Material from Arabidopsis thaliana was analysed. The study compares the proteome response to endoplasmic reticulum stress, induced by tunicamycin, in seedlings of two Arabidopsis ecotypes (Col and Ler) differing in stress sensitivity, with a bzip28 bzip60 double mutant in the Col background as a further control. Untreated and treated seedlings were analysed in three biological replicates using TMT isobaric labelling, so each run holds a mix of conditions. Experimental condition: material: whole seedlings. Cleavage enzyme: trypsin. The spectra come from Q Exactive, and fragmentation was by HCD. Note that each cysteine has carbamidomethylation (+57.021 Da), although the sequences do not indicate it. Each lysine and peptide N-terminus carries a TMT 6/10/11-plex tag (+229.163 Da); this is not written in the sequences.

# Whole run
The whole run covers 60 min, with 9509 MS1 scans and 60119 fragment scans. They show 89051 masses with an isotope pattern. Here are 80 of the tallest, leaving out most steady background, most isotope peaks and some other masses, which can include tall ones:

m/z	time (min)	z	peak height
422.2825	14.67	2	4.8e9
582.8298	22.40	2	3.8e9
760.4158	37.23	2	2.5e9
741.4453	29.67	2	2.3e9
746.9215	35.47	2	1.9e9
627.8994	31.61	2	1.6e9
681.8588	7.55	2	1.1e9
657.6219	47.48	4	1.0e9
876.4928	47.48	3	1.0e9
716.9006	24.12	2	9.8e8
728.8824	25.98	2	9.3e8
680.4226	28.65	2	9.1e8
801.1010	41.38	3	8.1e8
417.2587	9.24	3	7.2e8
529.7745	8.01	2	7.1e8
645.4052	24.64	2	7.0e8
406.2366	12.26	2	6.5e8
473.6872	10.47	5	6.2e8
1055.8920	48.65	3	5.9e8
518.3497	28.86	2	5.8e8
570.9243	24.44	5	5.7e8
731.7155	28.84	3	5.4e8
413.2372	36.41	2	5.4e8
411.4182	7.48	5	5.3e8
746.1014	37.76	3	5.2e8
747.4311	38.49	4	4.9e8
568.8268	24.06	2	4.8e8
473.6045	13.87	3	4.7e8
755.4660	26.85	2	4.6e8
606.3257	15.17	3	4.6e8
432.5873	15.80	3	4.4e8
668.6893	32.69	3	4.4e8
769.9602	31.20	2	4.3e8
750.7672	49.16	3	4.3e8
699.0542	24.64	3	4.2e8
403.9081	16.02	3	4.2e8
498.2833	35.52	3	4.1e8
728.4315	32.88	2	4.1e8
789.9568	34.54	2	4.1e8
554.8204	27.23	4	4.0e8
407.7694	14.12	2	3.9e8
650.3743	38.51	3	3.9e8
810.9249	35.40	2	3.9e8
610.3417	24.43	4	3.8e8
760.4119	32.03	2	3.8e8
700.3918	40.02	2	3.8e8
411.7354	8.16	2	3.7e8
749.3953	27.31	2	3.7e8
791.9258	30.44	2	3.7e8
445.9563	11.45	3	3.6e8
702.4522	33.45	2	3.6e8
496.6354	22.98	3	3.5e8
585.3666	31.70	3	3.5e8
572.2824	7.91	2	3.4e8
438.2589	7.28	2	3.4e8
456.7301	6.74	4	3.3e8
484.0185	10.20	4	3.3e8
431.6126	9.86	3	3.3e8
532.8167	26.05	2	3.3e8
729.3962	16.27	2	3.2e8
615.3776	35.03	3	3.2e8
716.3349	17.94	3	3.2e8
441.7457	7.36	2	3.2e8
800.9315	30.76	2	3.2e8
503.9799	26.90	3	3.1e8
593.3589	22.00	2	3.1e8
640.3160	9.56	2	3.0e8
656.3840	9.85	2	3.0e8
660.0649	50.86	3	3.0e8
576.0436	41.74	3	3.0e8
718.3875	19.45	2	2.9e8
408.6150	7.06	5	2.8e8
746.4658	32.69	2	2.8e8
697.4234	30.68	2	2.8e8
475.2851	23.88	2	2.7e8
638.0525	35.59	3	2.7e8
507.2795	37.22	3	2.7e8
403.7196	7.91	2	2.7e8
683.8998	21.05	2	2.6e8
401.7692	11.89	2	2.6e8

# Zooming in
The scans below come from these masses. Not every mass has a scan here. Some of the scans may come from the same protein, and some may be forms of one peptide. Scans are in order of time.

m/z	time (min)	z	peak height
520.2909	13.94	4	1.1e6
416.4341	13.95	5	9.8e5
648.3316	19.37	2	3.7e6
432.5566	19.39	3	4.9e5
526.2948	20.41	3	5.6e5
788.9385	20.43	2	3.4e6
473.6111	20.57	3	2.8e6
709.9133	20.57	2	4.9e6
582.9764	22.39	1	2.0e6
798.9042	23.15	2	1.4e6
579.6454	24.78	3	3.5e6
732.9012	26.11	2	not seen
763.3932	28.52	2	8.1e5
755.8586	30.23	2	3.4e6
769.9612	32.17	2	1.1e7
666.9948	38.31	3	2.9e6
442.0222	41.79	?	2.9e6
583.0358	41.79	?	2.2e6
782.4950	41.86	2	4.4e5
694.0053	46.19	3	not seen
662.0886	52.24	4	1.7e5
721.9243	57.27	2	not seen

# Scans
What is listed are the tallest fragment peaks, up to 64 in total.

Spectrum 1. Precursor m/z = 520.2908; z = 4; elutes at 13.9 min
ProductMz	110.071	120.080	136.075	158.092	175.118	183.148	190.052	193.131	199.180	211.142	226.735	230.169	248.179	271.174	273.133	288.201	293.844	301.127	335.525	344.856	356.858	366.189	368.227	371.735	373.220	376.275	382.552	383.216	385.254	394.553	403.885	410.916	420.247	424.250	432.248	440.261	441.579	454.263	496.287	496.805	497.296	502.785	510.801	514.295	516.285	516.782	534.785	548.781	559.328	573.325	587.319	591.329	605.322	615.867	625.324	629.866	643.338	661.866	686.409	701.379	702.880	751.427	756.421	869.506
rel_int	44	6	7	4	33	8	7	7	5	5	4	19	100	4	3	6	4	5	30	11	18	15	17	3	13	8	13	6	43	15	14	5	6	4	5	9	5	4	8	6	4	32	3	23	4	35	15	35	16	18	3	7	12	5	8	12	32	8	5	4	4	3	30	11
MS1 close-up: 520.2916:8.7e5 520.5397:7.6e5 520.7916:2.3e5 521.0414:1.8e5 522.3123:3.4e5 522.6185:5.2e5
Candidate: ALFRSEASSLISDSPIR 85%
Peaks accounted for:
imm(F): 120.080
y1-NH3: 158.092
y1: 175.118
y3 2+: 193.131
tag ion: 230.169
y2-NH3: 271.174
y2: 288.201
y3-NH3: 368.227
y3: 385.254
b7 2+: 502.785
y5: 587.319

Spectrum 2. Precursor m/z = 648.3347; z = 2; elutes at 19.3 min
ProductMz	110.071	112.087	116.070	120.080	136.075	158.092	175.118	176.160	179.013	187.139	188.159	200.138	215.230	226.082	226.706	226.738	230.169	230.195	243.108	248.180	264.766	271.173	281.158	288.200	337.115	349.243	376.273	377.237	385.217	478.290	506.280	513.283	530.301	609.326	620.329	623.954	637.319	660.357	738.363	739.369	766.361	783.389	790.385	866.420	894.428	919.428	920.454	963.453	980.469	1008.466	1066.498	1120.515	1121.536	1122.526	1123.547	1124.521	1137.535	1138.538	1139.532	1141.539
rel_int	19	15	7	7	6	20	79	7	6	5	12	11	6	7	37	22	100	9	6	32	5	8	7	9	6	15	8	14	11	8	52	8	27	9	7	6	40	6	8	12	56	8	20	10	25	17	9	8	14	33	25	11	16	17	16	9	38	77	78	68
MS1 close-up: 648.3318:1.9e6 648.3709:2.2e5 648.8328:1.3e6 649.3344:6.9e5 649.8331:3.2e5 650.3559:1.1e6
Candidate: FEMEQNLR 99%
Peaks accounted for:
imm(R-NH3): 112.087
imm(F): 120.080
y1-NH3: 158.092
y1: 175.118
tag ion: 230.169
y2-NH3: 271.173
y2: 288.200
a1: 349.243
b1: 377.237
y3-NH3: 385.217
b2: 506.280
y4: 530.301
a3: 609.326
b3: 637.319
a4: 738.363
b4: 766.361
y6: 790.385
a5: 866.420
b5: 894.428
y7: 919.428
a6: 980.469
b6: 1008.466
b7: 1121.536
b7 M+1: 1122.526
b7 M+2: 1123.547

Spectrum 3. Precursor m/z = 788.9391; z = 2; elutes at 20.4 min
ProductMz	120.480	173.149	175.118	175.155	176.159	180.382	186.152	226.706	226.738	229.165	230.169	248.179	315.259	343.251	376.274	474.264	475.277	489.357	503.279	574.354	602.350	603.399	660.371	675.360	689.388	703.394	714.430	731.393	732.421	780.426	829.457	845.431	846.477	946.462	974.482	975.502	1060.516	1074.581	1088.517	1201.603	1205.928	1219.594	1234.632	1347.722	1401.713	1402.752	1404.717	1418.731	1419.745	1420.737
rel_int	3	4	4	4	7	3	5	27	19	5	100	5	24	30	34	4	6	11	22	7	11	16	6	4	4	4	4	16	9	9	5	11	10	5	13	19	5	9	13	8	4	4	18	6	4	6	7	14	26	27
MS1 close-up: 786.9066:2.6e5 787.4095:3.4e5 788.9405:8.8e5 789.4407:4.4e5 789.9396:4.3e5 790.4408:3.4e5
Candidate: ICVENENLK 99%
Peaks accounted for:
tag ion: 230.169
a1: 315.259
b1: 343.251
y1: 376.274
y2: 489.357
b2: 503.279
a3: 574.354
b3: 602.350
y3: 603.399
a4: 703.394
y4-H2O: 714.430
b4: 731.393
p-NH3 2+: 780.426
y5-NH3: 829.457
b5: 845.431
y5: 846.477
b6: 974.482
a7: 1060.516
y7: 1074.581
b7: 1088.517
b8: 1201.603
y8: 1234.632

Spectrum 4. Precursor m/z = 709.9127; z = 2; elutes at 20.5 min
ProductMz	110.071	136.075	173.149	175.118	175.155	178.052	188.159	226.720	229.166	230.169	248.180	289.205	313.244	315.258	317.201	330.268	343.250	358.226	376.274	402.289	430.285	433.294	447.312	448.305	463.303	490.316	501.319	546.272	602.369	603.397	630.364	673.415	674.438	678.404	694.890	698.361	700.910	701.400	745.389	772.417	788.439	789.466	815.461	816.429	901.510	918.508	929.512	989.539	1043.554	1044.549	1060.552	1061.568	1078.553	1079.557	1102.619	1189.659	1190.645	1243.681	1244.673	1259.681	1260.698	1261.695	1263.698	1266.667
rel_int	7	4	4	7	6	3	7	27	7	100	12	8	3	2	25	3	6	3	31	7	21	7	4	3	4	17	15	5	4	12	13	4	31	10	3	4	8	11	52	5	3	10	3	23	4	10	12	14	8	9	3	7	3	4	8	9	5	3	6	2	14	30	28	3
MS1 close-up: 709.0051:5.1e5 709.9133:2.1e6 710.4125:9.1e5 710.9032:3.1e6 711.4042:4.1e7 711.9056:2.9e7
Candidate: SLAEDALNK 99%
Peaks accounted for:
tag ion: 230.169
a1: 289.205
b1: 317.201
y1: 376.274
a2: 402.289
b2: 430.285
y2: 490.316
b3: 501.319
a4: 602.369
y3: 603.397
b4: 630.364
y4: 674.438
p-H2O 2+: 700.910
p-NH3 2+: 701.400
b5: 745.389
a6: 788.439
y5: 789.466
b6: 816.429
a7: 901.510
y6: 918.508
b7: 929.512
y7: 989.539
b8: 1043.554
b8 M+1: 1044.549
y8: 1102.619

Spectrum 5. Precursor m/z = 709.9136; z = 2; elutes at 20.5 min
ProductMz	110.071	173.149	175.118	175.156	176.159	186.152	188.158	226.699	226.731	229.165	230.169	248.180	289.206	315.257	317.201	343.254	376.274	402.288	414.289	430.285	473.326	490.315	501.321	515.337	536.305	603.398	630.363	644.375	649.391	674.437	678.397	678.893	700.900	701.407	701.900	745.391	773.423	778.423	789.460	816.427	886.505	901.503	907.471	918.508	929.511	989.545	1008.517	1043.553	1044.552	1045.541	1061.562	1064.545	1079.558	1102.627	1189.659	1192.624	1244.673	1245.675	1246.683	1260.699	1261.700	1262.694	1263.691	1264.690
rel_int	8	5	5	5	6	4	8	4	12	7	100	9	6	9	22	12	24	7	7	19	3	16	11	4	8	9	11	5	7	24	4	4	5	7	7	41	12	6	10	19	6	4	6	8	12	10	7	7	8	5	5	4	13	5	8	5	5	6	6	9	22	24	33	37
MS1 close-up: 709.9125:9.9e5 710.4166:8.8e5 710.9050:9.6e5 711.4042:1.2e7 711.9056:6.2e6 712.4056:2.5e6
Same precursor as scan 4 and at about the same time. The peaks in common include scan 4's y1, y2, y3, y4, y5, y6, y7 and y8.
Candidate: SLAEDALNK 99%
Peaks accounted for:
tag ion: 230.169
a1: 289.206
b1: 317.201
y1: 376.274
a2: 402.288
b2: 430.285
a3: 473.326
y2: 490.315
b3: 501.321
y3: 603.398
b4: 630.363
y4: 674.437
p-NH3 2+: 701.407
p-NH3 2+ M+1: 701.900
b5: 745.391
y5: 789.460
b6: 816.427
a7: 901.503
y6: 918.508
b7: 929.511
y7: 989.545
b8: 1043.553
b8 M+1: 1044.552
b8 M+2: 1045.541
y8: 1102.627

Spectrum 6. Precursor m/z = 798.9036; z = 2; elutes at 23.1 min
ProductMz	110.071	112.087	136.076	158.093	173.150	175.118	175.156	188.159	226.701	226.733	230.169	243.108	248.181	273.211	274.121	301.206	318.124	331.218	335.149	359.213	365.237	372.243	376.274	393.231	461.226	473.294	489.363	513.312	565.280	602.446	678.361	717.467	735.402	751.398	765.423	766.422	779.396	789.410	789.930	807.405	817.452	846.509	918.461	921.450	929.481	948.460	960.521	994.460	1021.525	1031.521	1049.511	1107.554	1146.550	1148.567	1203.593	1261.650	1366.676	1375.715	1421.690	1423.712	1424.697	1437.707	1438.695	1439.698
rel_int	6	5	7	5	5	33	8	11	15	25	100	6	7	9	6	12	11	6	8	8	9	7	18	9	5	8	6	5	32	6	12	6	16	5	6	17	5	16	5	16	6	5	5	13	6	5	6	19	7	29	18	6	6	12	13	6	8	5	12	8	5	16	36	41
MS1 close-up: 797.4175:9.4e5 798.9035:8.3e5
Candidate: YGDLENQVLCR at M+1 99%
Peaks accounted for:
imm(R-NH3): 112.087
imm(Y): 136.076
y1-NH3: 158.093
y1: 175.118
tag ion: 230.169
y2-NH3: 318.124
y2: 335.149
a1: 365.237
b1: 393.231
b3: 565.280
b4: 678.361
y6: 789.410
b5: 807.405
y7: 918.461
b6: 921.450
a7: 1021.525
y8: 1031.521
b7: 1049.511
y9: 1146.550
b8: 1148.567
y10: 1203.593
b9: 1261.650
b10: 1421.690

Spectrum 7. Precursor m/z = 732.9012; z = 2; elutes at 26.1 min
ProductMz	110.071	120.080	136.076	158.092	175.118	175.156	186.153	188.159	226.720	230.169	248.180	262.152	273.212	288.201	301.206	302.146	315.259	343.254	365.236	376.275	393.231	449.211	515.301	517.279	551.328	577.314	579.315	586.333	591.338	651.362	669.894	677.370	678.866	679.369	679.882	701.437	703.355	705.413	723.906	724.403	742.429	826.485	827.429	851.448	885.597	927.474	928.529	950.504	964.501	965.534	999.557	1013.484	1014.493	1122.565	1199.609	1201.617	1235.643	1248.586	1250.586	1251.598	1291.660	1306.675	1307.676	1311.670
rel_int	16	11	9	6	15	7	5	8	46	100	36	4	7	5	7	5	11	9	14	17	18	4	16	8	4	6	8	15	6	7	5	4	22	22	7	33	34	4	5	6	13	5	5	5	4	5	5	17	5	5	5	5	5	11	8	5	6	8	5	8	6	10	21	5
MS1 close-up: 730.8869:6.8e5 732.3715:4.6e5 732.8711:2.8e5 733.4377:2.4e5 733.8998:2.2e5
Candidate: IGDVQVSAFGSR 99%
Peaks accounted for:
imm(F): 120.080
y1-NH3: 158.092
y1: 175.118
tag ion: 230.169
y2: 262.152
y3-NH3: 302.146
a1: 315.259
b1: 343.254
y4-NH3: 449.211
b3: 515.301
p-H2O 2+: 723.906
p-NH3 2+: 724.403
b5: 742.429
y8: 851.448
b7: 928.529
y9: 950.504
b8: 999.557
y11: 1122.565

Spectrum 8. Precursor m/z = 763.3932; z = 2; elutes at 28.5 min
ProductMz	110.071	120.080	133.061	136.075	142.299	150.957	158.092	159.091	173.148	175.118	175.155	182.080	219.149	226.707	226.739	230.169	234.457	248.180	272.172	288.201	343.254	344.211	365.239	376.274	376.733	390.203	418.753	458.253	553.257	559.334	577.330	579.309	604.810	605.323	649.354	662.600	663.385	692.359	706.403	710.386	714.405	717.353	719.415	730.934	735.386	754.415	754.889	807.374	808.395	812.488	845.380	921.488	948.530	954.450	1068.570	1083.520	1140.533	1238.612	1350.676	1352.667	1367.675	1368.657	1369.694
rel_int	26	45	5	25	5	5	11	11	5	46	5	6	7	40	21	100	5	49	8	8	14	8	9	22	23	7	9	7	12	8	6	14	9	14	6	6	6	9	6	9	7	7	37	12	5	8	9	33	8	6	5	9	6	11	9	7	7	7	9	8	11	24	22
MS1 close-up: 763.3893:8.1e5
Candidate: NNFSDFQGVLR 90%
Peaks accounted for:
imm(F): 120.080
y1-NH3: 158.092
y1: 175.118
tag ion: 230.169
y2: 288.201
b1: 344.211
b2: 458.253
a3: 577.330
b3: 605.323
b4: 692.359
y6: 719.415
p-NH3 2+: 754.889
b5: 807.374
y8: 921.488
b6: 954.450
b9: 1238.612

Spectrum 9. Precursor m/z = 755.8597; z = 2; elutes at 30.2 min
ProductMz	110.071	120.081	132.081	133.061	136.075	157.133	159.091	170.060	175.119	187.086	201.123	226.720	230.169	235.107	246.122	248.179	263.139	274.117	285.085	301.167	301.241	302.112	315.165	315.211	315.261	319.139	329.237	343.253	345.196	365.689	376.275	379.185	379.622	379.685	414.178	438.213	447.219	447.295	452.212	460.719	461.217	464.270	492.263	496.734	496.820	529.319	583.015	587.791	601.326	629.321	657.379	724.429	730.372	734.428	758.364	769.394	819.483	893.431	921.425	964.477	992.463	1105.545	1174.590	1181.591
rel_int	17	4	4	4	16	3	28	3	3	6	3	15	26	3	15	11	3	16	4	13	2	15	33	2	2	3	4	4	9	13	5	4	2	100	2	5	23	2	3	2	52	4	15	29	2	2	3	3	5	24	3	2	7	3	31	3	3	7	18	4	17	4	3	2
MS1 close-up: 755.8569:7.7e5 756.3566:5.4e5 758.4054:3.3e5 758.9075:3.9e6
Candidate: DFHEYAISWN 99%
Peaks accounted for:
imm(H): 110.071
imm(F): 120.081
y1: 133.061
imm(Y): 136.075
imm(W): 159.091
int(IS): 201.123
tag ion: 230.169
int(YA): 235.107
int(SW-CO): 246.122
int(SW): 274.117
y2-NH3: 302.112
y2: 319.139
b1: 345.196
int(FHE): 414.178
b5-H2O 2+: 452.212
b5 2+: 461.217
a2: 464.270
b2: 492.263
b6 2+: 496.734
b8-H2O 2+: 587.791
a3: 601.326
b3: 629.321
a4: 730.372
b4: 758.364
a5: 893.431
b5: 921.425
a6: 964.477
b6: 992.463
b7: 1105.545

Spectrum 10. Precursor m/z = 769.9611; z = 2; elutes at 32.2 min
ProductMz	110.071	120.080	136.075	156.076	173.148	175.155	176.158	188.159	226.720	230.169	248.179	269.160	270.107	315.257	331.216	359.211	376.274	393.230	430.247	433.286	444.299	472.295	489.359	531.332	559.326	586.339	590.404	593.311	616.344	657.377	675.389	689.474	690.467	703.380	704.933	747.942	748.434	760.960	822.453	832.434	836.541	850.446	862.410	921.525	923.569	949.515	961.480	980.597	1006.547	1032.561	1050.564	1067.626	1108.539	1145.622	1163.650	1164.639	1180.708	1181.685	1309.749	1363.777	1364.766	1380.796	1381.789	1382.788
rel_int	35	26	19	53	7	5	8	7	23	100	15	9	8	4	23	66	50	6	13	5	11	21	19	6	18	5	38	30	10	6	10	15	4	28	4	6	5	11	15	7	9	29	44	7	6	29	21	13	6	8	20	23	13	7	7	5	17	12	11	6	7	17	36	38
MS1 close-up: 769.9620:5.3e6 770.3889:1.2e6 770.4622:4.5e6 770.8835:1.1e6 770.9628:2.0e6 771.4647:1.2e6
Candidate: ELSGSFVTLK 99%
Peaks accounted for:
imm(F): 120.080
tag ion: 230.169
a1: 331.216
b1: 359.211
y1: 376.274
a2: 444.299
b2: 472.295
y2: 489.359
a3: 531.332
b3: 559.326
y3: 590.404
b4: 616.344
a5: 675.389
y4: 689.474
y4 M+1: 690.467
b5: 703.380
p-H2O 2+: 760.960
a6: 822.453
b6-H2O: 832.434
y5: 836.541
b6: 850.446
a7: 921.525
y6: 923.569
b7: 949.515
y7: 980.597
b8-H2O: 1032.561
b8: 1050.564
y8: 1067.626
b9: 1163.650
b9 M+1: 1164.639
y9: 1180.708

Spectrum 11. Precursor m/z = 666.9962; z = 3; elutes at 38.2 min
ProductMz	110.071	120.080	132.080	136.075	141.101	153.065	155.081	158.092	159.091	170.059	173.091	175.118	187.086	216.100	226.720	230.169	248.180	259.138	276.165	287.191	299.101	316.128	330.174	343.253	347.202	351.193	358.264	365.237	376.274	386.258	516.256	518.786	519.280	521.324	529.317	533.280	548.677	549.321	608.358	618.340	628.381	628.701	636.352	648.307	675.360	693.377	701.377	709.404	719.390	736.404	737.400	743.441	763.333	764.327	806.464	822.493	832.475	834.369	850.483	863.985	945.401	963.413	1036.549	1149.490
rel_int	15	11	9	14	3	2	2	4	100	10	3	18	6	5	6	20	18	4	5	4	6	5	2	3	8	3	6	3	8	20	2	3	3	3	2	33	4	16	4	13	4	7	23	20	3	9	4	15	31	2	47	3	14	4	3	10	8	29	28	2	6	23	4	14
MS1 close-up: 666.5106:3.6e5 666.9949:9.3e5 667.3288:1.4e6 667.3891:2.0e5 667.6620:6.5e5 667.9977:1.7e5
Candidate: GVYSTLWEADDWATR 99%
Peaks accounted for:
imm(Y): 136.075
int(AT-H2O): 155.081
y1-NH3: 158.092
imm(W): 159.091
int(AT): 173.091
y1: 175.118
tag ion: 230.169
y2-NH3: 259.138
y2: 276.165
b1: 287.191
int(WE): 316.128
y3-NH3: 330.174
y3: 347.202
a2: 358.264
b2: 386.258
y4-NH3: 516.256
a3: 521.324
y4: 533.280
b3: 549.321
a4: 608.358
b4-H2O: 618.340
b4: 636.352
y5: 648.307
a5: 709.404
b5-H2O: 719.390
b5: 737.400
y6: 763.333
y6 M+1: 764.327
a6: 822.493
b6-H2O: 832.475
y7: 834.369
b6: 850.483
y8-H2O: 945.401
y8: 963.413
y9: 1149.490

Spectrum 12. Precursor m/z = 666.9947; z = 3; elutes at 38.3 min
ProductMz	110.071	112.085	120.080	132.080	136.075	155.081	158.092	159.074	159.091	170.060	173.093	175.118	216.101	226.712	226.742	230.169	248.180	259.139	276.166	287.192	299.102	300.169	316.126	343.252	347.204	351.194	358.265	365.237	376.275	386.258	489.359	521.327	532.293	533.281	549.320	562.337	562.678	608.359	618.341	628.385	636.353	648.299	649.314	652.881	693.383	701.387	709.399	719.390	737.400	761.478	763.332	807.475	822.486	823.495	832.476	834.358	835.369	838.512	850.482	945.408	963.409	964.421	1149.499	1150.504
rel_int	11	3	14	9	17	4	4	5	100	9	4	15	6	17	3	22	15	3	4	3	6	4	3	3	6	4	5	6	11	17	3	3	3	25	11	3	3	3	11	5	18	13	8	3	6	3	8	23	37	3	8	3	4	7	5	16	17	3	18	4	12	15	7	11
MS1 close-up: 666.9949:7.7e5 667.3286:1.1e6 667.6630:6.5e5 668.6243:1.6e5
The same precursor as scan 11 and at about the same time. Recurring here: that scan's b6, y1, y2, y3, y4, y6, y8 and y9.
Candidate: GVYSTLWEADDWATR 99%
Peaks accounted for:
imm(R-NH3): 112.085
imm(Y): 136.075
int(AT-H2O): 155.081
y1-NH3: 158.092
imm(W): 159.091
int(AT): 173.093
y1: 175.118
tag ion: 230.169
y2-NH3: 259.139
y2: 276.166
b1: 287.192
int(LW): 300.169
int(WE): 316.126
y3: 347.204
a2: 358.265
b2: 386.258
a3: 521.327
y4: 533.281
b3: 549.320
a4: 608.359
b4-H2O: 618.341
b4: 636.353
a5: 709.399
b5-H2O: 719.390
b5: 737.400
y6: 763.332
a6: 822.486
b6-H2O: 832.476
b6: 850.482
y8-H2O: 945.408
y8: 963.409
y8 M+1: 964.421
y9: 1149.499

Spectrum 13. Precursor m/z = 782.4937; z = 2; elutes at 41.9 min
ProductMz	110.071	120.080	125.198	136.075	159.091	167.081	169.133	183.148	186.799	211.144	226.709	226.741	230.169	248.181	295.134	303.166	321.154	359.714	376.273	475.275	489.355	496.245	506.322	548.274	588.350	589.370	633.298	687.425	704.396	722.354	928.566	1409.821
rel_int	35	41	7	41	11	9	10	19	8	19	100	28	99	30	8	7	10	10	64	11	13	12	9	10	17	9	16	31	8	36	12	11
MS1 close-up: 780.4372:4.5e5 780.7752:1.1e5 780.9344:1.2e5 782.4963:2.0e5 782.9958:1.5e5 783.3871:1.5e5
Candidate: GTSLVIQFIK 99%
Peaks accounted for:
imm(F): 120.080
tag ion: 230.169
y1: 376.273
b3: 475.275
y2: 489.355
b4: 588.350
b5: 687.425
b7: 928.566

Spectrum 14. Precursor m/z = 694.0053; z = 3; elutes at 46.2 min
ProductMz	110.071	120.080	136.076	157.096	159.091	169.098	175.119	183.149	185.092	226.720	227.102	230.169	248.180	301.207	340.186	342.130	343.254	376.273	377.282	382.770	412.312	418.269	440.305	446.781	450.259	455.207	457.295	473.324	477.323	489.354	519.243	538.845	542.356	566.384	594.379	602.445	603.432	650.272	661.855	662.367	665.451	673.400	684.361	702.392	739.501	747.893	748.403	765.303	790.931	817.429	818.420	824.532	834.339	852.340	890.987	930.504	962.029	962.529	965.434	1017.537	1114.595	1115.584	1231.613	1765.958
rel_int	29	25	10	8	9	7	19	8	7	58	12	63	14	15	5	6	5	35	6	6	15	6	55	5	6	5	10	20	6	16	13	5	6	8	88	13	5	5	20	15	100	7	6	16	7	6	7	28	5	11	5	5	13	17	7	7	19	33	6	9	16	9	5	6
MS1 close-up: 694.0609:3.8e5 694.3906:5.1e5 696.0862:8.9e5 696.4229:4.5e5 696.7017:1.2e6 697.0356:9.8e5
Candidate: CEMDSLPSIDWVLER at M+1 99%
Peaks accounted for:
imm(W): 159.091
y1: 175.119
tag ion: 230.169
b2: 519.243
y5: 702.392
b4: 765.303
y6: 817.429
y6 M+1: 818.420
b5-H2O: 834.339
b5: 852.340
y7: 930.504
b6: 965.434
y8: 1017.537
y9: 1114.595
y9 M+1: 1115.584

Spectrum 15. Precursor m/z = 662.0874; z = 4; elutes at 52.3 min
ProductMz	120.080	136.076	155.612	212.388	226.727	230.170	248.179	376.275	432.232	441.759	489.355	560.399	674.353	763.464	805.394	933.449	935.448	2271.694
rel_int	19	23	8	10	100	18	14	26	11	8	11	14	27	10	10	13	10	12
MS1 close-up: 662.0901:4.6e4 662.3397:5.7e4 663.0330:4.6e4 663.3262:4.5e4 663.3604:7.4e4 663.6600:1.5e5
Candidate: SDLEMQYETLQEELM[Oxidation]ALK 90%
Peaks accounted for:
imm(Y): 136.076
tag ion: 230.170
y1: 376.275
b2: 432.232
y2: 489.355
y3: 560.399
b4: 674.353
b5: 805.394
b6: 933.449

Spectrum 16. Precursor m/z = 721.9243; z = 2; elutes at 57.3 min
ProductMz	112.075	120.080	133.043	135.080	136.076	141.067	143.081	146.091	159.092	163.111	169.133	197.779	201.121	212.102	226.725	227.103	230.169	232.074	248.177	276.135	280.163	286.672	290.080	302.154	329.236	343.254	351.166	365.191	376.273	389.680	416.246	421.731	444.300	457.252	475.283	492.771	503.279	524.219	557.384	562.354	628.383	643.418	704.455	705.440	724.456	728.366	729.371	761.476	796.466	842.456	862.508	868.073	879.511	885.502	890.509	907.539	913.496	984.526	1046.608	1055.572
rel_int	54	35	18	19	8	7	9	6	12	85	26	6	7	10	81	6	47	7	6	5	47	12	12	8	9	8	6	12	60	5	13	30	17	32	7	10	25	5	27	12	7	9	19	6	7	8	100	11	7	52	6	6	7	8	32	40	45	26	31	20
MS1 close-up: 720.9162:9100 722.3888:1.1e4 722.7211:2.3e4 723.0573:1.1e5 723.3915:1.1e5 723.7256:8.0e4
Candidate: not identified

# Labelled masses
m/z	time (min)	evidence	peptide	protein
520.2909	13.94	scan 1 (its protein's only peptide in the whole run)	ALFRSEASSLISDSPIR	hypothetical protein (A0A7G2EV05) (rests on one peptide)
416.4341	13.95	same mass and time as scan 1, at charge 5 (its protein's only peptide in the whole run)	ALFRSEASSLISDSPIR	hypothetical protein (A0A7G2EV05) (rests on one peptide)
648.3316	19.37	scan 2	FEMEQNLR	KRT9 of Homo sapiens (or a close relative), a contaminant
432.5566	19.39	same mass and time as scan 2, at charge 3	FEMEQNLR	KRT9 of Homo sapiens (or a close relative), a contaminant
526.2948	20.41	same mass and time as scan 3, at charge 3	ICVENENLK	At3g02760
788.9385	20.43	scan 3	ICVENENLK	At3g02760
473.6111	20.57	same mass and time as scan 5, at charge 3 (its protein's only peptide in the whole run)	SLAEDALNK	Signal recognition particle subunit SRP68 (A0A654GEA1) (rests on one peptide)
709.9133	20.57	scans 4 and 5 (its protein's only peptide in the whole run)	SLAEDALNK	Signal recognition particle subunit SRP68 (A0A654GEA1) (rests on one peptide)
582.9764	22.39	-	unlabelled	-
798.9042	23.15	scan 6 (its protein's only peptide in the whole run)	YGDLENQVLCR at M+1	Signal recognition particle subunit SRP68 (A0A654GEA1) (rests on one peptide)
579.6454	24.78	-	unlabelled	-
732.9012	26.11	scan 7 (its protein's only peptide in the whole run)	IGDVQVSAFGSR	hypothetical protein (A0A7G2EF38) (rests on one peptide)
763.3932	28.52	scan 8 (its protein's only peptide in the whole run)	NNFSDFQGVLR	CYP89A9 (rests on one peptide)
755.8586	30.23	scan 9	DFHEYAISWN	XTH7
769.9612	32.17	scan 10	ELSGSFVTLK	At3g02760
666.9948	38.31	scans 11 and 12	GVYSTLWEADDWATR	XTH7 (or a close relative)
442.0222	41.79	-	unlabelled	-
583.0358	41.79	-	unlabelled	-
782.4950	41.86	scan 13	GTSLVIQFIK	At3g02760
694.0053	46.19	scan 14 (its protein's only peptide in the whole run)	CEMDSLPSIDWVLER at M+1	hypothetical protein (A0A7G2DWY6) (rests on one peptide)
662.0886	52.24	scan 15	SDLEMQYETLQEELM[Oxidation]ALK	KRT9 of Homo sapiens (or a close relative), a contaminant
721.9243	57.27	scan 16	unlabelled	-

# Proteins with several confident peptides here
- Scans 2 and 15: 2 peptides of Keratin, type I cytoskeletal 9 (KRT9, P35527, Homo sapiens), a common contaminant. These scans cover residues 243-250 and 272-289 of its 623 residues.
- Scans 3, 10 and 13: 3 peptides of Histidine--tRNA ligase, cytoplasmic (At3g02760, F4IYF8). These scans cover residues 293-301, 381-390 and 847-856 of its 883 residues.
- Scans 4, 5 and 6: 2 peptides of Signal recognition particle subunit SRP68 (At5g61970, A0A654GEA1). These scans cover residues 194-204 and 462-470 of its 605 residues.
- Scans 9, 11 and 12: 2 peptides of Probable xyloglucan endotransglucosylase/hydrolase protein 7 (XTH7, Q8LER3). These scans cover residues 150-159 and 192-206 of its 293 residues. 1 of the peptides could also come from a close relative.